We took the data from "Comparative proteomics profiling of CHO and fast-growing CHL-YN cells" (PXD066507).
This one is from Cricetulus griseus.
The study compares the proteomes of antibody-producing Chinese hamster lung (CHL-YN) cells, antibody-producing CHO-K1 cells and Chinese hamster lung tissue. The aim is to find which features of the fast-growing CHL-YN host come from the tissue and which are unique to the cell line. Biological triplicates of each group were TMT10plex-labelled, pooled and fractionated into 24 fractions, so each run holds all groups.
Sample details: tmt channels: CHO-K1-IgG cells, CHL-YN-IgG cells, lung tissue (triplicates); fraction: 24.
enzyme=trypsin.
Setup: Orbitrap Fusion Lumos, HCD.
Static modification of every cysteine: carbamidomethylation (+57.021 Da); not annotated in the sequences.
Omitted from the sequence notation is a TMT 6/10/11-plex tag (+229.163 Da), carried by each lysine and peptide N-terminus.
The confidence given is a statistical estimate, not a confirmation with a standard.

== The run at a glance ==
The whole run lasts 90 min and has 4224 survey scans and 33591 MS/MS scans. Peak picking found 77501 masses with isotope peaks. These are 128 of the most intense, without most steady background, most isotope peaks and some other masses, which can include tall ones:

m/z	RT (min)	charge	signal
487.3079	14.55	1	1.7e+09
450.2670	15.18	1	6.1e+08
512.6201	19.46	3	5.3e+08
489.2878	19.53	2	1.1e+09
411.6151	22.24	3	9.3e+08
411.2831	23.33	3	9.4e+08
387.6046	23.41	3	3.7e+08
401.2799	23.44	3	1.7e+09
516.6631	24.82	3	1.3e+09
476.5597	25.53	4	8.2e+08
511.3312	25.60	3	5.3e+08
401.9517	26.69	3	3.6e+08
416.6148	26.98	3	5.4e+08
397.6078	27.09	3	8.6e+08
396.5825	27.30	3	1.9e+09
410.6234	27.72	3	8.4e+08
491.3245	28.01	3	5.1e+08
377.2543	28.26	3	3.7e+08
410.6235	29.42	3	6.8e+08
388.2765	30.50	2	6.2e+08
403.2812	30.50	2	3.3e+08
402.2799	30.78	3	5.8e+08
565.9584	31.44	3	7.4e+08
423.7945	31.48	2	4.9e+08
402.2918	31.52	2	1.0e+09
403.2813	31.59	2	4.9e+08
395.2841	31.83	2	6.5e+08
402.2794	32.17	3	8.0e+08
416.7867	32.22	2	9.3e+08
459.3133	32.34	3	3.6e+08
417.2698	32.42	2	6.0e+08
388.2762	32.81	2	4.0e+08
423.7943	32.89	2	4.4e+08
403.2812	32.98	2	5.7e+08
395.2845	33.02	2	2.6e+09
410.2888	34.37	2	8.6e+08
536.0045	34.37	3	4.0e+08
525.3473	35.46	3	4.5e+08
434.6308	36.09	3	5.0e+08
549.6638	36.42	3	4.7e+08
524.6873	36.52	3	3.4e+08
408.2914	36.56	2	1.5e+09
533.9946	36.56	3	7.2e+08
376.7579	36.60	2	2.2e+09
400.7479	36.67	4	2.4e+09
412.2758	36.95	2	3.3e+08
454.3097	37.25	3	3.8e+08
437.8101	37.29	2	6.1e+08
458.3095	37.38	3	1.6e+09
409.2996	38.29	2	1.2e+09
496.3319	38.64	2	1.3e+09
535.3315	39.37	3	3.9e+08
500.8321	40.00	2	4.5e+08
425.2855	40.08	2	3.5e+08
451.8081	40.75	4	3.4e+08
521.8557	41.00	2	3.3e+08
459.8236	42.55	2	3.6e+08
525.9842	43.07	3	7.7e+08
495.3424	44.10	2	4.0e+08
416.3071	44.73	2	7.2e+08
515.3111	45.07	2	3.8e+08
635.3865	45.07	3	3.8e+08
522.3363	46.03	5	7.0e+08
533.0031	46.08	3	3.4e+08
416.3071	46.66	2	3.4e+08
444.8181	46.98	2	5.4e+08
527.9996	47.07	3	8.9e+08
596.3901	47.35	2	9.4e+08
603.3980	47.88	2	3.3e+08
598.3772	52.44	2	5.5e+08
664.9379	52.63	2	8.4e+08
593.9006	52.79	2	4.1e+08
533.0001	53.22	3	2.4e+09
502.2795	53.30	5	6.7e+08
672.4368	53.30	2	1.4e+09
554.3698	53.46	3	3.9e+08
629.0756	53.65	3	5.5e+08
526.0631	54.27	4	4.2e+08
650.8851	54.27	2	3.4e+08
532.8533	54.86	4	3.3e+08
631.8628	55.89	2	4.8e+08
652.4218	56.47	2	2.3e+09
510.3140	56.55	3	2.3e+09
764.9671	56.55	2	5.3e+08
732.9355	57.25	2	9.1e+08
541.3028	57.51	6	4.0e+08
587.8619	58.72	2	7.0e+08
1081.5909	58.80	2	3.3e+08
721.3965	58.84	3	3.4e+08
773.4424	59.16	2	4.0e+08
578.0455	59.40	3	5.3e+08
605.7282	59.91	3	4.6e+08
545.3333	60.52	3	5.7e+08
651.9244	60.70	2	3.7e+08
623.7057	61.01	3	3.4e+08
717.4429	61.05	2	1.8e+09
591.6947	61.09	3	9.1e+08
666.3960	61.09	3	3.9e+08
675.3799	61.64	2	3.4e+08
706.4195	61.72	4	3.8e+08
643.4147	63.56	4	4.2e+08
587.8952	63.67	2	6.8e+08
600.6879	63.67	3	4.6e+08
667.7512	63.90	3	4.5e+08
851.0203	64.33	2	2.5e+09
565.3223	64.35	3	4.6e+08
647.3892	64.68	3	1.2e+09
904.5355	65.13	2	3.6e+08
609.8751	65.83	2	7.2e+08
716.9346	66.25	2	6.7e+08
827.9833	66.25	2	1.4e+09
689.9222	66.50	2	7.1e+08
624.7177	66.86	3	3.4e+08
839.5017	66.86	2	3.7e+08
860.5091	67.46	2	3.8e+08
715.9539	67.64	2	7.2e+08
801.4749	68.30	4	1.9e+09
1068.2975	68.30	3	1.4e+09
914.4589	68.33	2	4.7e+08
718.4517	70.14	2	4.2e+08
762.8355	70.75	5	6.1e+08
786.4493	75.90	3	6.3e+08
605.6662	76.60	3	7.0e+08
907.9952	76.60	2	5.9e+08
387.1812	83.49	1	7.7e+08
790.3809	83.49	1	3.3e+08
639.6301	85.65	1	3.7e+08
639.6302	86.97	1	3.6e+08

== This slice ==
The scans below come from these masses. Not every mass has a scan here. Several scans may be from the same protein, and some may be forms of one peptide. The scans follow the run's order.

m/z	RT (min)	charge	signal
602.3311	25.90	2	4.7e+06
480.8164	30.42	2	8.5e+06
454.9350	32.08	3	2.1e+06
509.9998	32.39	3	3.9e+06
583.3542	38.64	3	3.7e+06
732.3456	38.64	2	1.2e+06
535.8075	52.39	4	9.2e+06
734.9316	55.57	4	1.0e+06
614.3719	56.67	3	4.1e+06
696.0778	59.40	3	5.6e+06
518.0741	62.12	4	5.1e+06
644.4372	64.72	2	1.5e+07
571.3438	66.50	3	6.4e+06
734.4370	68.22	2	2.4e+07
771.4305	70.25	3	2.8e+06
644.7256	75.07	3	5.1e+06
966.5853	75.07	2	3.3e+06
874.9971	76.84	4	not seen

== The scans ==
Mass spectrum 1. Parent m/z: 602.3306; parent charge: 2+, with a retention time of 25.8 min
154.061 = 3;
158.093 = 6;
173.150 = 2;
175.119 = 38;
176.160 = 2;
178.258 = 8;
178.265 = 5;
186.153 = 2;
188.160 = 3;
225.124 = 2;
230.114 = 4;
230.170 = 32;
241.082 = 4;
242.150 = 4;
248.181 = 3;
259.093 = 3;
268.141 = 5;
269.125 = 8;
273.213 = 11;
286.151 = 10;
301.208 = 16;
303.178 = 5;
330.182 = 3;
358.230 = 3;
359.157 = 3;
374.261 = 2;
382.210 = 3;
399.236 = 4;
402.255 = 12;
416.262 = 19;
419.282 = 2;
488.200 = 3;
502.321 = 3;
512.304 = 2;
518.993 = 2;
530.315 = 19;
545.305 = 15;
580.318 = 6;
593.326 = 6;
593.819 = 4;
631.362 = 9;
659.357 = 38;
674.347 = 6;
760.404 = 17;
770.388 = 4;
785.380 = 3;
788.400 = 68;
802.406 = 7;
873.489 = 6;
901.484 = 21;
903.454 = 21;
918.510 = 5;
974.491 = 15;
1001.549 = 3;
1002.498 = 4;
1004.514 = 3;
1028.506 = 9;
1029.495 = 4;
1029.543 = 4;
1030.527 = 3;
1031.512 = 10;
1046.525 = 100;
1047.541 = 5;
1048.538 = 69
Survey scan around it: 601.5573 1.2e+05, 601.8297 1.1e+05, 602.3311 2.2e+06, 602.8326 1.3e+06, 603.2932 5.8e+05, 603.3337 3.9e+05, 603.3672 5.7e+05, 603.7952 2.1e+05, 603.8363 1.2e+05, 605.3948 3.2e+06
Fragment annotation: 158.093 [y1-NH3]; 175.119 [y1]; 230.114 [int TQ]; 230.170 [tag ion]; 241.082 [int EE-H2O]; 242.150 [int LQ]; 259.093 [int EE]; 273.213 [a1]; 286.151 [y2-NH3]; 301.208 [b1]; 303.178 [y2]; 359.157 [int TQE]; 374.261 [a2]; 399.236 [y3-NH3]; 402.255 [b2]; 416.262 [y3]; 488.200 [int TQEE]; 502.321 [a3]; 512.304 [b3-H2O]; 530.315 [b3]; 545.305 [y4]; 593.326 [prec-H2O 2+]; 593.819 [prec-NH3 2+]; 631.362 [a4]; 659.357 [b4]; 674.347 [y5]; 760.404 [a5]; 770.388 [b5-H2O]; 785.380 [y6-NH3]; 788.400 [b5]; 802.406 [y6]; 873.489 [a6]; 901.484 [b6]; 903.454 [y7]; 1001.549 [a7]; 1029.543 [b7]
Match: ATQEELQR [99%]

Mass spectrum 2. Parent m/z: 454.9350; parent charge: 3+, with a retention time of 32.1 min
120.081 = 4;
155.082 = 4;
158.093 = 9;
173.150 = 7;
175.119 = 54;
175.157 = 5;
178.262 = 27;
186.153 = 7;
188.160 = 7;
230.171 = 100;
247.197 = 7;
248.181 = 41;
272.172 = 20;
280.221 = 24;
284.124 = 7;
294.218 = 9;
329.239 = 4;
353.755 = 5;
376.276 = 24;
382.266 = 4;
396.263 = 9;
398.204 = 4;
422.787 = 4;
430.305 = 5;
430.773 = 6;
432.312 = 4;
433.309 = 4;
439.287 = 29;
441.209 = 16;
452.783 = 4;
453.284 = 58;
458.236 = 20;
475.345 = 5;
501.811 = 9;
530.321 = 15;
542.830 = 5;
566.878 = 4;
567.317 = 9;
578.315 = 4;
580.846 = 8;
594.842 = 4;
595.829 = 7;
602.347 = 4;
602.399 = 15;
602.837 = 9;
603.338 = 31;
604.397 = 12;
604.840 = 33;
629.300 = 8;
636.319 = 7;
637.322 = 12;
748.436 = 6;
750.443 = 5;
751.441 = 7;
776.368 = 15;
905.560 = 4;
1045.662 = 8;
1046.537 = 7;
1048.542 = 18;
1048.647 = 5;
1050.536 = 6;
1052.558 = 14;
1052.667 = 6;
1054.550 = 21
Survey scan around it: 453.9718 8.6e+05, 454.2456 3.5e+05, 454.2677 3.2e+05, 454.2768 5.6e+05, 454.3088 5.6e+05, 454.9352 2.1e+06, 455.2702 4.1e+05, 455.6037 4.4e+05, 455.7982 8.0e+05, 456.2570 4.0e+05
Fragment annotation: 120.081 [Imm-F]; 158.093 [y1-NH3]; 175.119 [y1]; 230.171 [tag ion]; 284.124 [int PGE]; 294.218 [b1 2+]; 396.263 [b3 2+]; 441.209 [y4-NH3]; 453.284 [b4 2+]; 458.236 [y4]; 501.811 [b5 2+]; 530.321 [b6 2+]; 594.842 [b7 2+]; 629.300 [y6]; 776.368 [y7]; 905.560 [b4]
Match: KFGNPGER [99%]

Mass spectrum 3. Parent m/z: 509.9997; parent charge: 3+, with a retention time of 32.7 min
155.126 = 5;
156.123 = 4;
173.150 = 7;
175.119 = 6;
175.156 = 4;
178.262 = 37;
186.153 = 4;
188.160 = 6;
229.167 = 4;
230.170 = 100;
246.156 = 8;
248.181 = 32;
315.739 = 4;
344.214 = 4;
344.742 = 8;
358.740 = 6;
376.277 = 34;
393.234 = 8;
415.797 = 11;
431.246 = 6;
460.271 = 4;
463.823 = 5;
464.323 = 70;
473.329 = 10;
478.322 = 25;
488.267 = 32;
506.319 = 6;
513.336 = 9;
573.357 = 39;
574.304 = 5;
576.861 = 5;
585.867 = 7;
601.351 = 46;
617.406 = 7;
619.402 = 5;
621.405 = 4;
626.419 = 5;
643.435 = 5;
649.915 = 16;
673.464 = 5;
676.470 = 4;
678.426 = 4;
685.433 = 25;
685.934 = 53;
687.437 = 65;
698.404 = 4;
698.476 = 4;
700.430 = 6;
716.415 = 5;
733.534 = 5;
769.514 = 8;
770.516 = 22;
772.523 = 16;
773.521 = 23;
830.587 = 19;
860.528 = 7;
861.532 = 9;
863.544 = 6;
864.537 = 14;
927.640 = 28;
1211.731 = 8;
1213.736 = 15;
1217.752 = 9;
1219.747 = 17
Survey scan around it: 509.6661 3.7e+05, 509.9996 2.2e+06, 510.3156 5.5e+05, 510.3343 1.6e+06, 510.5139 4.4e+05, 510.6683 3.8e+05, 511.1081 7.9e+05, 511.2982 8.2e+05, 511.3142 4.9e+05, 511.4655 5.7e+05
Fragment annotation: 230.170 [tag ion]; 344.214 [b2]; 376.277 [y1]; 415.797 [y3 2+]; 431.246 [b3]; 460.271 [a4]; 464.323 [y4 2+]; 488.267 [b4]; 573.357 [a5]; 576.861 [b8 2+]; 601.351 [b5]; 621.405 [y8 2+]; 698.404 [b6]; 733.534 [y2]; 830.587 [y3]; 927.640 [y4]
Match: GGSGLPPKK [99%]

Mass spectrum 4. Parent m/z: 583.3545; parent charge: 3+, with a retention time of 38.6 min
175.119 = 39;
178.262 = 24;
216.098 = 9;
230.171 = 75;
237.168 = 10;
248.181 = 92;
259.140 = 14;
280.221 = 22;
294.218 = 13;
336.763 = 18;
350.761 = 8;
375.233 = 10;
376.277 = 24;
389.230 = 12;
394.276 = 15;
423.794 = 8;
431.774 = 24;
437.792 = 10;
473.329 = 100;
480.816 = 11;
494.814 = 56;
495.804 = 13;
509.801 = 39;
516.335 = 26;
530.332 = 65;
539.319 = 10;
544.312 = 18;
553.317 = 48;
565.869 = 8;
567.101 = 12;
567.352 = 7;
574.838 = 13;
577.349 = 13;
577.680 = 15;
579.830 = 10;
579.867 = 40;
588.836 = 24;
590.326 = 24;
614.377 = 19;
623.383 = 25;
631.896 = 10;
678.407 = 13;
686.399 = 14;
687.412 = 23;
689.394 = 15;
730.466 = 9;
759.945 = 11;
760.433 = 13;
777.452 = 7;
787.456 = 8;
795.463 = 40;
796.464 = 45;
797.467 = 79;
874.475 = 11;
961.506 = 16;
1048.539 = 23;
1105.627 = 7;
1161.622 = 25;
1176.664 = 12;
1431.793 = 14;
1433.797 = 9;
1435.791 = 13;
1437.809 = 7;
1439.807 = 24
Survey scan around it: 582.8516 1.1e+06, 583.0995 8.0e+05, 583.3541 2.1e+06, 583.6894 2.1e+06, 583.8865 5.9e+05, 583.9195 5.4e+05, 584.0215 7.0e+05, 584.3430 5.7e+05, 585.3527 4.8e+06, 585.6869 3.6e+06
Fragment annotation: 175.119 [y1]; 230.171 [tag ion]; 259.140 [y2-NH3]; 294.218 [b1 2+]; 350.761 [b2 2+]; 375.233 [y3]; 394.276 [b3 2+]; 437.792 [b4 2+]; 494.814 [b5 2+]; 530.332 [b6 2+]; 577.349 [prec-H2O 3+]; 577.680 [prec-NH3 3+]; 579.867 [b7 2+]; 590.326 [y5]; 614.377 [b8-H2O 2+]; 623.383 [b8 2+]; 678.407 [b9-H2O 2+]; 687.412 [b9 2+]; 689.394 [y6]; 760.433 [y7]; 874.475 [y8]; 961.506 [y9]; 1048.539 [y10]; 1161.622 [y11]
Match: KLSSNAVSQVTR [99%]

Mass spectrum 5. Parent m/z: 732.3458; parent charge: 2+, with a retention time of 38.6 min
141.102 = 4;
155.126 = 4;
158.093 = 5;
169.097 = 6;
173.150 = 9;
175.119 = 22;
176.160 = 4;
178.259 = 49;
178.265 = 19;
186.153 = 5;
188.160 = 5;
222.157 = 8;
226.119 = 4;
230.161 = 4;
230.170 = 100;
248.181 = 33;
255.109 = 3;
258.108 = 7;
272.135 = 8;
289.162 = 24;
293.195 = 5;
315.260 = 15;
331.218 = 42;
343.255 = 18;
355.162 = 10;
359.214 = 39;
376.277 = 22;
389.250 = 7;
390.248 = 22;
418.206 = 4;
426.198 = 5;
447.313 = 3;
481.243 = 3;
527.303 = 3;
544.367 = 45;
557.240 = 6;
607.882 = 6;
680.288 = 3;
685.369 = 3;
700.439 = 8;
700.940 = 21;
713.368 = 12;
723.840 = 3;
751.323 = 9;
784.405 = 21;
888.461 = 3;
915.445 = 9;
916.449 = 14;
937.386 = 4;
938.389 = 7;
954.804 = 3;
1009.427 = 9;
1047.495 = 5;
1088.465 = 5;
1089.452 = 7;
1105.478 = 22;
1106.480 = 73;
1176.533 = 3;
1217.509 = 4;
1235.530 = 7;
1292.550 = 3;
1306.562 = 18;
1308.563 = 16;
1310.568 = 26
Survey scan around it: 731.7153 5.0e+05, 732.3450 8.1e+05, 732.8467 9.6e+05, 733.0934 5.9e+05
Fragment annotation: 158.093 [y1-NH3]; 175.119 [y1]; 226.119 [int PAG]; 230.170 [tag ion]; 258.108 [int AGE]; 272.135 [y2-NH3]; 289.162 [y2]; 331.218 [a1]; 355.162 [int PAGE]; 359.214 [b1]; 418.206 [y3]; 426.198 [int PAGEA]; 527.303 [b3]; 557.240 [int PAGEAM]; 680.288 [y5]; 685.369 [a5]; 713.368 [b5]; 751.323 [y6]; 784.405 [b6]; 915.445 [b7]; 937.386 [y8]; 1105.478 [y10]
Match: EPAGEAMMENR [99%]

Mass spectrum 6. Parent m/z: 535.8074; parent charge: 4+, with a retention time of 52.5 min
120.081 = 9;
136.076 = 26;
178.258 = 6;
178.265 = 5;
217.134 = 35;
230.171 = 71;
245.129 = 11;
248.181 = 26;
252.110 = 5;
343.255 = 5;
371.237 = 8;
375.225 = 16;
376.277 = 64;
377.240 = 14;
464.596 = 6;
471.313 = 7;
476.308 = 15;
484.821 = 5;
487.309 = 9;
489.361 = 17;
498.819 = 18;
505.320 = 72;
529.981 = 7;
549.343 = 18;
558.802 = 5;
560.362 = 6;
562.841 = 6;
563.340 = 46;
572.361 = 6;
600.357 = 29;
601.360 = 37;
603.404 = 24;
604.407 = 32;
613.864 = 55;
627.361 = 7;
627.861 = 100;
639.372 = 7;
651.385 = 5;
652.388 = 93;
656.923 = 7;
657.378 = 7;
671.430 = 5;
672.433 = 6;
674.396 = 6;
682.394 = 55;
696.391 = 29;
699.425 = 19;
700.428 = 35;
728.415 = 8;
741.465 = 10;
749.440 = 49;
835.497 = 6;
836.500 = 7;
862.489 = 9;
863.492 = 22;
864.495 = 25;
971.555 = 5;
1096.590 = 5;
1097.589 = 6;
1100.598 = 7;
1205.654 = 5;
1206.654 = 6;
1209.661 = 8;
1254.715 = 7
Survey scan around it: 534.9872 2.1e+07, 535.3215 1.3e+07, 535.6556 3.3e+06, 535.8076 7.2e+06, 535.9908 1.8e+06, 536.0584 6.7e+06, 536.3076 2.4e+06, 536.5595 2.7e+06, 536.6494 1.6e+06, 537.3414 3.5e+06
Fragment annotation: 120.081 [Imm-F]; 136.076 [Imm-Y]; 217.134 [int PF-CO]; 230.171 [tag ion]; 245.129 [int PF]; 375.225 [y4 2+]; 376.277 [y1]; 377.240 [b1]; 464.596 [b7 3+]; 476.308 [b2]; 487.309 [y2-H2O]; 498.819 [b4 2+]; 505.320 [y2]; 563.340 [b5 2+]; 627.861 [b6 2+]; 639.372 [b3]; 652.388 [y3]; 696.391 [b7 2+]; 749.440 [y4]; 1254.715 [b6]
Match: FVYKEEHPFEK [99%]
Probable second peptide in the scan: IGAEVYHNLK/3 at m/z 534.65, with 471.313 [b3]; 489.361 [y2]; 600.357 [b4]; 603.404 [y3]; 699.425 [b5]; 862.489 [b6]

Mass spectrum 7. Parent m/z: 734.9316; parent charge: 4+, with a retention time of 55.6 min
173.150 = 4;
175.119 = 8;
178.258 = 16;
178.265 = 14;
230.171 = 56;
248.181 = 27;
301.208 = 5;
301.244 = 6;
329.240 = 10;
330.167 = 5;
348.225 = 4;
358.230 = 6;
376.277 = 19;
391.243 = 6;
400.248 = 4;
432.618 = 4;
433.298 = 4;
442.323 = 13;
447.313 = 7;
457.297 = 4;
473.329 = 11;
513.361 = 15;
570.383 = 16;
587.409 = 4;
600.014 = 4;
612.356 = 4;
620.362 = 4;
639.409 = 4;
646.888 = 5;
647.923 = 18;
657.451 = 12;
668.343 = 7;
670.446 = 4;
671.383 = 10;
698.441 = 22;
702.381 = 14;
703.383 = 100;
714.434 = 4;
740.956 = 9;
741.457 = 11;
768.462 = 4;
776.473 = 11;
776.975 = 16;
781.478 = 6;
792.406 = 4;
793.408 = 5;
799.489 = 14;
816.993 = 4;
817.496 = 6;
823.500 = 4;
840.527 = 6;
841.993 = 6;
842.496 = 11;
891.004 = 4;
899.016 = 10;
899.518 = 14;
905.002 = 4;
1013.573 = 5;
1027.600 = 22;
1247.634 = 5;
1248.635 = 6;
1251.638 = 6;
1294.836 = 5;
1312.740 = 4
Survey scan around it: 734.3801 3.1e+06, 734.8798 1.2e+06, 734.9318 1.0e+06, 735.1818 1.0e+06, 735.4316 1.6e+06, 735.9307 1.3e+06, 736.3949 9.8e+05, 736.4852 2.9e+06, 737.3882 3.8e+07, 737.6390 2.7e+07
Fragment annotation: 230.171 [tag ion]; 301.244 [a1]; 329.240 [b1]; 330.167 [int TLD]; 376.277 [y1]; 442.323 [b2]; 473.329 [y2]; 513.361 [b3]; 570.383 [b4]; 639.409 [y7-NH3 2+]; 647.923 [y7 2+]; 670.446 [a5]; 698.441 [b5]; 740.956 [y9 2+]; 741.457 [y9 2+ 13C]; 776.473 [y10 2+]; 776.975 [y10 2+ 13C]; 781.478 [b6-H2O]; 799.489 [b6]; 823.500 [y5-NH3]; 840.527 [y5]; 841.993 [y11 2+]; 842.496 [y11 2+ 13C]; 899.016 [y12 2+]; 899.518 [y12 2+ 13C]; 1027.600 [b8]; 1294.836 [y7]
Match: VLAGQTLDINMAGEPKPNRPK [99%]

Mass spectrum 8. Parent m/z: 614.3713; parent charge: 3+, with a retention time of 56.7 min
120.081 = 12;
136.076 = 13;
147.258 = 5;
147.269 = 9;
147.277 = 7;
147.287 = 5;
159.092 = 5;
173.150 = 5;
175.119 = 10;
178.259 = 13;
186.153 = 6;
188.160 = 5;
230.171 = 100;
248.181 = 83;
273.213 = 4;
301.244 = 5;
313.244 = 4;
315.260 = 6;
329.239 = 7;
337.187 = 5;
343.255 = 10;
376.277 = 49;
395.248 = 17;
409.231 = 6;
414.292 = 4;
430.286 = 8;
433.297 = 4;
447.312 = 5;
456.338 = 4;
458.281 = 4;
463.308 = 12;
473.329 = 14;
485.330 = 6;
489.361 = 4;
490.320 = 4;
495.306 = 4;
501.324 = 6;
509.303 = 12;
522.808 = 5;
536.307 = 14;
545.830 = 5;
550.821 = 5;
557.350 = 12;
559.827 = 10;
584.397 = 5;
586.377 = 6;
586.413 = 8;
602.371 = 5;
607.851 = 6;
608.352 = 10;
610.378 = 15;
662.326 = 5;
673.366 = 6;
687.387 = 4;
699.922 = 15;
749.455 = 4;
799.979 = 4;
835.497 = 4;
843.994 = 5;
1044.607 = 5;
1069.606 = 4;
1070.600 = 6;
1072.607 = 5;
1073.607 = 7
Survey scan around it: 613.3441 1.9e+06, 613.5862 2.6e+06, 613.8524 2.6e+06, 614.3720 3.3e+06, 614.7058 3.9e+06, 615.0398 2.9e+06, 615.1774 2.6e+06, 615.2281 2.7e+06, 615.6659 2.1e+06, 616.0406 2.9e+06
Fragment annotation: 120.081 [Imm-F]; 230.171 [tag ion]; 376.277 [y1]; 395.248 [b3 2+]; 463.308 [y2]; 509.303 [b5 2+]; 550.821 [b6-H2O 2+]; 559.827 [b6 2+]; 607.851 [b7-NH3 2+]; 610.378 [y3]
Match: KSDVETIFSK [99%]

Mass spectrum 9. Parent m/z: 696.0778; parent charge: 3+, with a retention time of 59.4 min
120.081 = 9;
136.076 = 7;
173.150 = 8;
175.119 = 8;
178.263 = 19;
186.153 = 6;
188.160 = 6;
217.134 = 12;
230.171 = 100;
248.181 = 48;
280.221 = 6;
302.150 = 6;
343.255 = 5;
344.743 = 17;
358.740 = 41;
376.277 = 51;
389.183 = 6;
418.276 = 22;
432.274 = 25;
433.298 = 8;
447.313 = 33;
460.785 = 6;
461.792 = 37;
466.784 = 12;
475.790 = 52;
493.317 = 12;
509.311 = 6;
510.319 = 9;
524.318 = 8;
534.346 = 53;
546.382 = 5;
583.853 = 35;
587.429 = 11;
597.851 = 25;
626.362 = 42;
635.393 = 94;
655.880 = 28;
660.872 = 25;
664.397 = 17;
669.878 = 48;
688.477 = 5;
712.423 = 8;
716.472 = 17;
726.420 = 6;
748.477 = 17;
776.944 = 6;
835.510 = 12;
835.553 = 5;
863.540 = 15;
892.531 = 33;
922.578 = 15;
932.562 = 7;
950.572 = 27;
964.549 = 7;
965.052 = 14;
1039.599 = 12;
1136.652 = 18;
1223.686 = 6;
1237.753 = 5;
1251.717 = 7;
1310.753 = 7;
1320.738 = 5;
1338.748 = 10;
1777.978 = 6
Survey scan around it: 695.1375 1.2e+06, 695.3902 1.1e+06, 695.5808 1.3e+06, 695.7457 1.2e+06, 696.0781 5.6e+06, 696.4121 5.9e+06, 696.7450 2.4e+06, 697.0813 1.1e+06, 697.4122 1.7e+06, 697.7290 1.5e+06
Fragment annotation: 120.081 [Imm-F]; 230.171 [tag ion]; 302.150 [int PFG]; 358.740 [b2 2+]; 376.277 [y1]; 389.183 [int SPFG]; 432.274 [b3 2+]; 447.313 [y2]; 466.784 [b4-H2O 2+]; 475.790 [b4 2+]; 524.318 [b5 2+]; 534.346 [y3]; 587.429 [b1]; 597.851 [b6 2+]; 626.362 [b7 2+]; 635.393 [y4]; 660.872 [b8-H2O 2+]; 669.878 [b8 2+]; 688.477 [a2]; 716.472 [b2]; 726.420 [b9 2+]; 748.477 [y5]; 776.944 [b10 2+]; 835.510 [y6]; 835.553 [a3]; 863.540 [b3]; 892.531 [y7]; 922.578 [a4]; 932.562 [b4-H2O]; 950.572 [b4]; 1039.599 [y8]; 1136.652 [y9]; 1223.686 [y10]; 1251.717 [b7]; 1310.753 [a8]; 1320.738 [b8-H2O]; 1338.748 [b8]
Match: KEFSPFGSITSAK [99%]

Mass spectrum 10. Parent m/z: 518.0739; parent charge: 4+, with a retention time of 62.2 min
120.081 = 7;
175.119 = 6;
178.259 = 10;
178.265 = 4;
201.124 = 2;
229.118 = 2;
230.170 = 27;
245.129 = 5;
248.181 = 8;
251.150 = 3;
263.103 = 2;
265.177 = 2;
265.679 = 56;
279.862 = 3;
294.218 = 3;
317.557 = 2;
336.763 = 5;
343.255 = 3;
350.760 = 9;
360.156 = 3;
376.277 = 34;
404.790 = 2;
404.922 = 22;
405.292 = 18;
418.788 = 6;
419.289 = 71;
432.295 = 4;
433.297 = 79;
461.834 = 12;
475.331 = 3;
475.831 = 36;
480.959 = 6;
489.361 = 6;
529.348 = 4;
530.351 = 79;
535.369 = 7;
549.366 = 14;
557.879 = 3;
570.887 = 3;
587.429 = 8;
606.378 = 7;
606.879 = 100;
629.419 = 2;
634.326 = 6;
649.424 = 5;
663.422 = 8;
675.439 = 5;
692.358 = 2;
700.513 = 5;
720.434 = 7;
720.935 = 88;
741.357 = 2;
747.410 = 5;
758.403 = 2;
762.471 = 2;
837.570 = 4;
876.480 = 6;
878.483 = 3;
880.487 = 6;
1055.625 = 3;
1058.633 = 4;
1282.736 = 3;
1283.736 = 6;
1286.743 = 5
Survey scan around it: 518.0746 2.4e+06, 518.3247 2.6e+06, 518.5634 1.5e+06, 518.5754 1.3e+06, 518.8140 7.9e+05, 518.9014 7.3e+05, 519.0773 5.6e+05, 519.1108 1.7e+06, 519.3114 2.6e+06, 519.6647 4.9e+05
Fragment annotation: 120.081 [Imm-F]; 201.124 [int DI-CO]; 229.118 [int DI]; 230.170 [tag ion]; 251.150 [int IH]; 263.103 [int FD]; 265.679 [y3 2+]; 279.862 [b3 3+]; 294.218 [b1 2+]; 317.557 [b4 3+]; 350.760 [b2 2+]; 376.277 [y1]; 404.922 [b6 3+]; 419.289 [b3 2+]; 433.297 [y2]; 475.831 [b4 2+]; 480.959 [b8 3+]; 530.351 [y3]; 549.366 [b5 2+]; 587.429 [b1]; 606.879 [b6 2+]; 629.419 [y4]; 663.422 [b7 2+]; 700.513 [b2]; 720.935 [b8 2+]; 837.570 [b3]
Match: KIHLFDIDVPGK [99%]

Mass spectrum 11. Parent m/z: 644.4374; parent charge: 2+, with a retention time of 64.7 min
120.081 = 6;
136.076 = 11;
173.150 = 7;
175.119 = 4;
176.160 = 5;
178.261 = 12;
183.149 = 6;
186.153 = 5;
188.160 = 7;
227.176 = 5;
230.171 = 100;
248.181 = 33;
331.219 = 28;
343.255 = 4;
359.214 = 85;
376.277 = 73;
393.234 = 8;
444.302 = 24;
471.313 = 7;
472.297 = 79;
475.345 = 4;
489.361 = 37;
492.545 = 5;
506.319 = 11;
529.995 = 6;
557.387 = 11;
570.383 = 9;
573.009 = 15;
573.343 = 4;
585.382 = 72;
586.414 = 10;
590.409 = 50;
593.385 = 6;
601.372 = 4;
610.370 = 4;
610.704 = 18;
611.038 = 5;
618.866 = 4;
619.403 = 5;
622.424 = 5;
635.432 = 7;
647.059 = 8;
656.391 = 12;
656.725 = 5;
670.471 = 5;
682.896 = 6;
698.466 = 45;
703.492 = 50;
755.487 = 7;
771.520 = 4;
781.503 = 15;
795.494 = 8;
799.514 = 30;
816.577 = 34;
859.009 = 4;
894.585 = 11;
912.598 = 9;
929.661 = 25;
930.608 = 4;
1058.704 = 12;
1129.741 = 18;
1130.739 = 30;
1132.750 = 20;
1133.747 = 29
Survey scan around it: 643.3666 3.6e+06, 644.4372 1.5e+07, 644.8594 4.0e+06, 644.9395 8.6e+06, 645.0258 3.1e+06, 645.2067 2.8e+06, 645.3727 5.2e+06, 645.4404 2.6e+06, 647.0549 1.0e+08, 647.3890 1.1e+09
Fragment annotation: 227.176 [int II]; 230.171 [tag ion]; 331.219 [a1]; 359.214 [b1]; 376.277 [y1]; 444.302 [a2]; 472.297 [b2]; 489.361 [y2]; 557.387 [a3]; 585.382 [b3]; 590.409 [y3]; 635.432 [prec-H2O 2+]; 670.471 [a4]; 698.466 [b4]; 703.492 [y4]; 771.520 [a5]; 781.503 [b5-H2O]; 799.514 [b5]; 816.577 [y5]; 894.585 [b6-H2O]; 912.598 [b6]; 929.661 [y6]
Match: EIILTLK [95%]

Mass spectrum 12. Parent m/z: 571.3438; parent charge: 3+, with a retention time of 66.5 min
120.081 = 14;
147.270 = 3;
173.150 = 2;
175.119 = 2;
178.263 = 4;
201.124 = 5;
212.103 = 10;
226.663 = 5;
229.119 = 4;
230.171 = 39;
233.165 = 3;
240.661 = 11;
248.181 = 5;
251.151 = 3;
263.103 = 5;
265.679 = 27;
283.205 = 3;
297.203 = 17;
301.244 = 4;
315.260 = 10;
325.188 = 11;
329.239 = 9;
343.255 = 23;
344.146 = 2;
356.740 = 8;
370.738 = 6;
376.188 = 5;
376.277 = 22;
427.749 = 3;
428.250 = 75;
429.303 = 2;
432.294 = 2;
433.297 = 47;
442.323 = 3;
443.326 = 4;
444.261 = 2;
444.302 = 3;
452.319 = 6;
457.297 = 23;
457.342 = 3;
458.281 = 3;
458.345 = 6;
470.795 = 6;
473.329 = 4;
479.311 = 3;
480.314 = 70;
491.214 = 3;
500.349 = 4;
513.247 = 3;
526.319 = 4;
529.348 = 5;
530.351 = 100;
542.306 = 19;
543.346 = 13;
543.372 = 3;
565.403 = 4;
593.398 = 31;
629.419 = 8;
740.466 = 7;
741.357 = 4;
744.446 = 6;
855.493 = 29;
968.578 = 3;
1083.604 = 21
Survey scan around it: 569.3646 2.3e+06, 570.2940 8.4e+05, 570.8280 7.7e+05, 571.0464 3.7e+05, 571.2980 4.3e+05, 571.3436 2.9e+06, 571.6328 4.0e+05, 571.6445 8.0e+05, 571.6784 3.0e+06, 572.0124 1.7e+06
Against scan 10, this peptide measures about 357.26 Da lighter. The peaks in common include that scan's y1, y2, y3, y3 2+ and y4. Moved by the same mass, divided by the ion's charge: that scan's b2 to 343.255 (b1 here), b3 to 480.314 (b2 here), b3 2+ to 240.661 (b2 2+ here), b4 2+ to 297.203 (b3 2+ here), b5 2+ to 370.738 (b4 2+ here).
Fragment annotation: 120.081 [Imm-F]; 201.124 [int DI-CO]; 229.119 [int DI]; 230.171 [tag ion]; 240.661 [b2 2+]; 251.151 [int HL]; 263.103 [int FD]; 265.679 [y3 2+]; 297.203 [b3 2+]; 315.260 [a1]; 343.255 [b1]; 344.146 [int DID]; 370.738 [b4 2+]; 376.188 [int LFD]; 376.277 [y1]; 428.250 [b5 2+]; 433.297 [y2]; 452.319 [a2]; 480.314 [b2]; 491.214 [int FDID]; 513.247 [int HLFD]; 530.351 [y3]; 542.306 [b7 2+]; 565.403 [a3]; 593.398 [b3]; 629.419 [y4]; 740.466 [b4]; 744.446 [y5]; 855.493 [b5]; 968.578 [b6]; 1083.604 [b7]
Match: IHLFDIDVPGK [99%]

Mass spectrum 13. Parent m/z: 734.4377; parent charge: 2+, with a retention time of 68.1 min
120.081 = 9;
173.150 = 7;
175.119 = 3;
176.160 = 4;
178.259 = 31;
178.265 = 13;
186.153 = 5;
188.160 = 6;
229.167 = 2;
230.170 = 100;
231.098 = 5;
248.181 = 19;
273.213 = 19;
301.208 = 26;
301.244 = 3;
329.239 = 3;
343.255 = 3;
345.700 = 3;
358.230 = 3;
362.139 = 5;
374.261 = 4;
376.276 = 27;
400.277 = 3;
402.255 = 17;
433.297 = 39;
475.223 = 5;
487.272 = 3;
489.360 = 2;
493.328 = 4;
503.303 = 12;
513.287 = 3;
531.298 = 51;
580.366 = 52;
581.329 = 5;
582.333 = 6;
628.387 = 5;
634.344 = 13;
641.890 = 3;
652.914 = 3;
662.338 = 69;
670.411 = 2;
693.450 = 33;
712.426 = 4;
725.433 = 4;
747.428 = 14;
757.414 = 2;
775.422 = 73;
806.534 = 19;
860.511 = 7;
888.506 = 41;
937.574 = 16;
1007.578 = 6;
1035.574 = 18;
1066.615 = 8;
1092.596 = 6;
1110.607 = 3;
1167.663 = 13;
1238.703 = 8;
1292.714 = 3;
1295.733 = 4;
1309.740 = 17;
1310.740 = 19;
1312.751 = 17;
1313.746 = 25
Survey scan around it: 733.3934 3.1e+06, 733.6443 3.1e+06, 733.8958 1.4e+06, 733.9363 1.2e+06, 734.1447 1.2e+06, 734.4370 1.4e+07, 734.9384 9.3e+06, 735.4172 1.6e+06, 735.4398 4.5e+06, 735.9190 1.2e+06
Fragment annotation: 120.081 [Imm-F]; 230.170 [tag ion]; 231.098 [int TE]; 273.213 [a1]; 301.208 [b1]; 362.139 [int TEM]; 374.261 [a2]; 376.276 [y1]; 402.255 [b2]; 433.297 [y2]; 475.223 [int TEML]; 503.303 [a3]; 513.287 [b3-H2O]; 531.298 [b3]; 580.366 [y3]; 634.344 [a4]; 662.338 [b4]; 693.450 [y4]; 725.433 [prec-H2O 2+]; 747.428 [a5]; 757.414 [b5-H2O]; 775.422 [b5]; 806.534 [y5]; 860.511 [a6]; 888.506 [b6]; 937.574 [y6]; 1007.578 [a7]; 1035.574 [b7]; 1066.615 [y7]; 1092.596 [b8]; 1167.663 [y8]
Match: ATEMLLFGK [99%]

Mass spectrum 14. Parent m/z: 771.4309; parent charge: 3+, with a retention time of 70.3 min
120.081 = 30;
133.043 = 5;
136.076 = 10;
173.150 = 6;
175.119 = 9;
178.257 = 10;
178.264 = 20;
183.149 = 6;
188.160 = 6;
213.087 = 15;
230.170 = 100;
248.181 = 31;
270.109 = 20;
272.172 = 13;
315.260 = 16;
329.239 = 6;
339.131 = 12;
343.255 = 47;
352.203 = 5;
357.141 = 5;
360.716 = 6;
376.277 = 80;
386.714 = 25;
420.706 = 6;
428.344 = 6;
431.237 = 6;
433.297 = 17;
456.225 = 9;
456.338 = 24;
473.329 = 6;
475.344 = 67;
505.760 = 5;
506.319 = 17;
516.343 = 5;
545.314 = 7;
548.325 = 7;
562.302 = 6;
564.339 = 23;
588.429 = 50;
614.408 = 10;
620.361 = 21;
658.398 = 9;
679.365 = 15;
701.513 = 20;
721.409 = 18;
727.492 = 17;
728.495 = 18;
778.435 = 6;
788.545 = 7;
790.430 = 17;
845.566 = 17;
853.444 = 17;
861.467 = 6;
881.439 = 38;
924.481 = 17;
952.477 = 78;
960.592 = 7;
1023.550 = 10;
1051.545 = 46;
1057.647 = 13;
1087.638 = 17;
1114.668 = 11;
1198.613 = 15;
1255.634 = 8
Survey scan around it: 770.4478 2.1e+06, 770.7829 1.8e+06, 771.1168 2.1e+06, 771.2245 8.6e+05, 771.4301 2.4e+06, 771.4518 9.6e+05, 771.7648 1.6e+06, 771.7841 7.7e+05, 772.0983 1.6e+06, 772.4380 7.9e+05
Fragment annotation: 120.081 [Imm-F]; 133.043 [Imm-C(cam)]; 136.076 [Imm-Y]; 213.087 [int PD]; 230.170 [tag ion]; 270.109 [int GPD]; 315.260 [a1]; 343.255 [b1]; 357.141 [int PDGS]; 376.277 [y1]; 475.344 [y2]; 506.319 [b2]; 588.429 [y3]; 620.361 [b3]; 701.513 [y4]; 721.409 [b4]; 788.545 [y5]; 845.566 [y6]; 853.444 [a5]; 881.439 [b5]; 924.481 [a6]; 952.477 [b6]; 960.592 [y7]; 1023.550 [a7]; 1051.545 [b7]; 1057.647 [y8]; 1114.668 [y9]; 1198.613 [b8]; 1255.634 [b9]
Match: LYNTCAVFGPDGSLLVK [99%]

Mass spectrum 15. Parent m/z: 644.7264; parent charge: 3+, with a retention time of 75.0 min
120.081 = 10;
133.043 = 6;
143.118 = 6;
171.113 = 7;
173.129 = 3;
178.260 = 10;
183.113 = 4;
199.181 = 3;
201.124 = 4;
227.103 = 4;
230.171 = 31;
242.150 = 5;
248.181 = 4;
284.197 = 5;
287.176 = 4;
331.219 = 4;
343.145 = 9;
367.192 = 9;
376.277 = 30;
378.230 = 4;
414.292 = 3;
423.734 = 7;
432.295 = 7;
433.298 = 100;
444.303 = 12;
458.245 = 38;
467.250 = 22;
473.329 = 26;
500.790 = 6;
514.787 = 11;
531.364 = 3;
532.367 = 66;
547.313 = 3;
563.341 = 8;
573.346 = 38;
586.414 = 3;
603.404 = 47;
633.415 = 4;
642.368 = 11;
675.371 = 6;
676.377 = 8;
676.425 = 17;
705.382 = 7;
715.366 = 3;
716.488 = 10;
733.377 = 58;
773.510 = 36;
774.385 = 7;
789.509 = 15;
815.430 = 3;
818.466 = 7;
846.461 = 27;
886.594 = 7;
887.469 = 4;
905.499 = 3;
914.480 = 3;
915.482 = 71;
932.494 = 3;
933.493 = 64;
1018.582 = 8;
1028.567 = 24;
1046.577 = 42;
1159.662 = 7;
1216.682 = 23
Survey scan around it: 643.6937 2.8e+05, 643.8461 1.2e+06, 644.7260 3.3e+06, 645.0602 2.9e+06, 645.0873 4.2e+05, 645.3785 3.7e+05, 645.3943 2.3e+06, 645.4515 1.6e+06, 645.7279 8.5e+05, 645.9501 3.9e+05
Fragment annotation: 133.043 [Imm-C(cam)]; 143.118 [int IG-CO]; 171.113 [int IG]; 173.129 [int IS-CO]; 183.113 [int IS-H2O]; 201.124 [int IS]; 230.171 [tag ion]; 242.150 [int GLA]; 284.197 [int LIG]; 331.219 [b1]; 376.277 [y1]; 433.298 [y2]; 444.303 [b2]; 532.367 [y3]; 573.346 [b3]; 603.404 [y4]; 705.382 [a4]; 715.366 [b4-H2O]; 716.488 [y5]; 733.377 [b4]; 773.510 [y6]; 818.466 [a5]; 846.461 [b5]; 886.594 [y7]; 905.499 [a6]; 915.482 [b6-H2O]; 933.493 [b6]; 1018.582 [a7]; 1028.567 [b7-H2O]; 1046.577 [b7]; 1159.662 [b8]; 1216.682 [b9]
Match: TIECISLIGLAVGK [99%]

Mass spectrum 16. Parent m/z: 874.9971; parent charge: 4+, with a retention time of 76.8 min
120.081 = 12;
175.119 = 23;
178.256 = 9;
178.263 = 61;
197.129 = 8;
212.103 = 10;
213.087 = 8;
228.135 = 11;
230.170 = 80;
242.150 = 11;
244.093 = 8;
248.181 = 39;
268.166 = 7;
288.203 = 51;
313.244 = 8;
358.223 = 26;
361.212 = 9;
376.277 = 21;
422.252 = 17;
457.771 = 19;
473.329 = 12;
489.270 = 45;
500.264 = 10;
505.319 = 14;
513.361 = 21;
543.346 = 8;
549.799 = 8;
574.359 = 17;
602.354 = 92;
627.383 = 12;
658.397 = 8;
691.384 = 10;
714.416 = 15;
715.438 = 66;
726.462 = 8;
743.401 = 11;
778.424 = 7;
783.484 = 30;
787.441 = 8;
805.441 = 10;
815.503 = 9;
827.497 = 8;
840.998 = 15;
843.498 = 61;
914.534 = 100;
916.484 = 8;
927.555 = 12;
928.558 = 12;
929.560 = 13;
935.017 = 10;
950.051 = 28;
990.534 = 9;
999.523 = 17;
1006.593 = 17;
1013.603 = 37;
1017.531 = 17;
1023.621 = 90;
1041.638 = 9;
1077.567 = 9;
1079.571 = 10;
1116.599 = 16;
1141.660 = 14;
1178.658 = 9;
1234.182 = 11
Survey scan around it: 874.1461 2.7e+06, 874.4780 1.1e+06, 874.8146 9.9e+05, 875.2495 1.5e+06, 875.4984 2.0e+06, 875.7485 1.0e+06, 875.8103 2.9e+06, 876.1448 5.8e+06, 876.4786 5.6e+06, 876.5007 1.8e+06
Fragment annotation: 120.081 [Imm-F]; 175.119 [y1]; 197.129 [int PV]; 228.135 [int VQ]; 230.170 [tag ion]; 242.150 [int QI]; 244.093 [int NE]; 288.203 [y2]; 361.212 [b1]; 489.270 [b2]; 543.346 [int NAK]; 574.359 [a3]; 602.354 [b3]; 627.383 [y5]; 714.416 [y6]; 715.438 [b4]; 726.462 [y11 2+]; 783.484 [y12 2+]; 815.503 [a5]; 827.497 [y7]; 840.998 [y13 2+]; 843.498 [b5]; 914.534 [b6]; 950.051 [y15 2+]; 1006.593 [y16 2+]; 1013.603 [b7]; 1023.621 [y9]; 1141.660 [b8]; 1178.658 [y19 2+]; 1234.182 [y20-NH3 2+]
Match: MQILQAVQTNELAFDNAKPVISPLELR [99%]
Probable second peptide in the scan: LGIPMSVLM[+15.9949]GANIASEVADEK/3 at m/z 873.81, with 376.277 [y1]; 505.319 [y2]; 513.361 [b3]; 691.384 [y4]; 927.555 [b7]; 1077.567 [y8]

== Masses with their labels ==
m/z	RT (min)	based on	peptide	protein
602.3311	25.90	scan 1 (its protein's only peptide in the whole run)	ATQEELQR	Epidermal growth factor receptor kinase substrate 8-like protein 1 (A0A9J7H5K7) (rests on one peptide)
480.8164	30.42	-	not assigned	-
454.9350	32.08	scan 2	KFGNPGER	Ddx17
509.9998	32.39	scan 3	GGSGLPPKK	Ddx17
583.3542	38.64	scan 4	KLSSNAVSQVTR	Serine/threonine-protein kinase N2 (A0A061ILT0)
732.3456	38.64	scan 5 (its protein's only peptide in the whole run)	EPAGEAMMENR	Dgcr8 (rests on one peptide)
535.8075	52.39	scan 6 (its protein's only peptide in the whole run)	FVYKEEHPFEK	Segment polarity protein dishevelled-like DVL-2 (G3GYA1) (rests on one peptide)
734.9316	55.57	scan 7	VLAGQTLDINMAGEPKPNRPK	Raly
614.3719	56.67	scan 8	KSDVETIFSK	Raly
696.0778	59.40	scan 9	KEFSPFGSITSAK	Pabpc4
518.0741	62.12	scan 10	KIHLFDIDVPGK	Nit2
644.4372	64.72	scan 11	EIILTLK	Enoyl-CoA delta isomerase 2 (A0A061I6T9)
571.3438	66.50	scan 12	IHLFDIDVPGK	Nit2
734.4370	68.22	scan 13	ATEMLLFGK	Enoyl-CoA delta isomerase 2 (A0A061I6T9)
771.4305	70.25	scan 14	LYNTCAVFGPDGSLLVK	Nit2
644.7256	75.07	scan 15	TIECISLIGLAVGK	Importin-5 (A0A8C2LJ38)
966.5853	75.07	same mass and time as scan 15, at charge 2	TIECISLIGLAVGK	Importin-5 (A0A8C2LJ38)
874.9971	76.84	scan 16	MQILQAVQTNELAFDNAKPVISPLELR	Serine/threonine-protein kinase N2 (A0A061ILT0)

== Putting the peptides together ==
- Scans 2 and 3: 2 peptides of RNA helicase (Ddx17, G3IJD1). These scans cover residues 22-37 of its 652 residues.
- Scans 4 and 16: 2 peptides of Serine/threonine-protein kinase N2 (H671_1g3263, A0A061ILT0). These scans cover residues 193-204 and 388-414 of its 1184 residues.
- Scans 7 and 8: 2 peptides of HnRNP-associated with lethal yellow (Raly, G3HAN3). These scans cover residues 35-44 and 79-99 of its 318 residues.
- Scans 10, 12 and 14: 3 peptides of Omega-amidase NIT2 (Nit2, A0A9J7GYQ6). These scans cover residues 113-129 and 132-143 of its 296 residues.
- Scans 11 and 13: 2 peptides of Enoyl-CoA delta isomerase 2 (H671_3g10498, A0A061I6T9). These scans cover residues 220-226 and 344-352 of its 442 residues.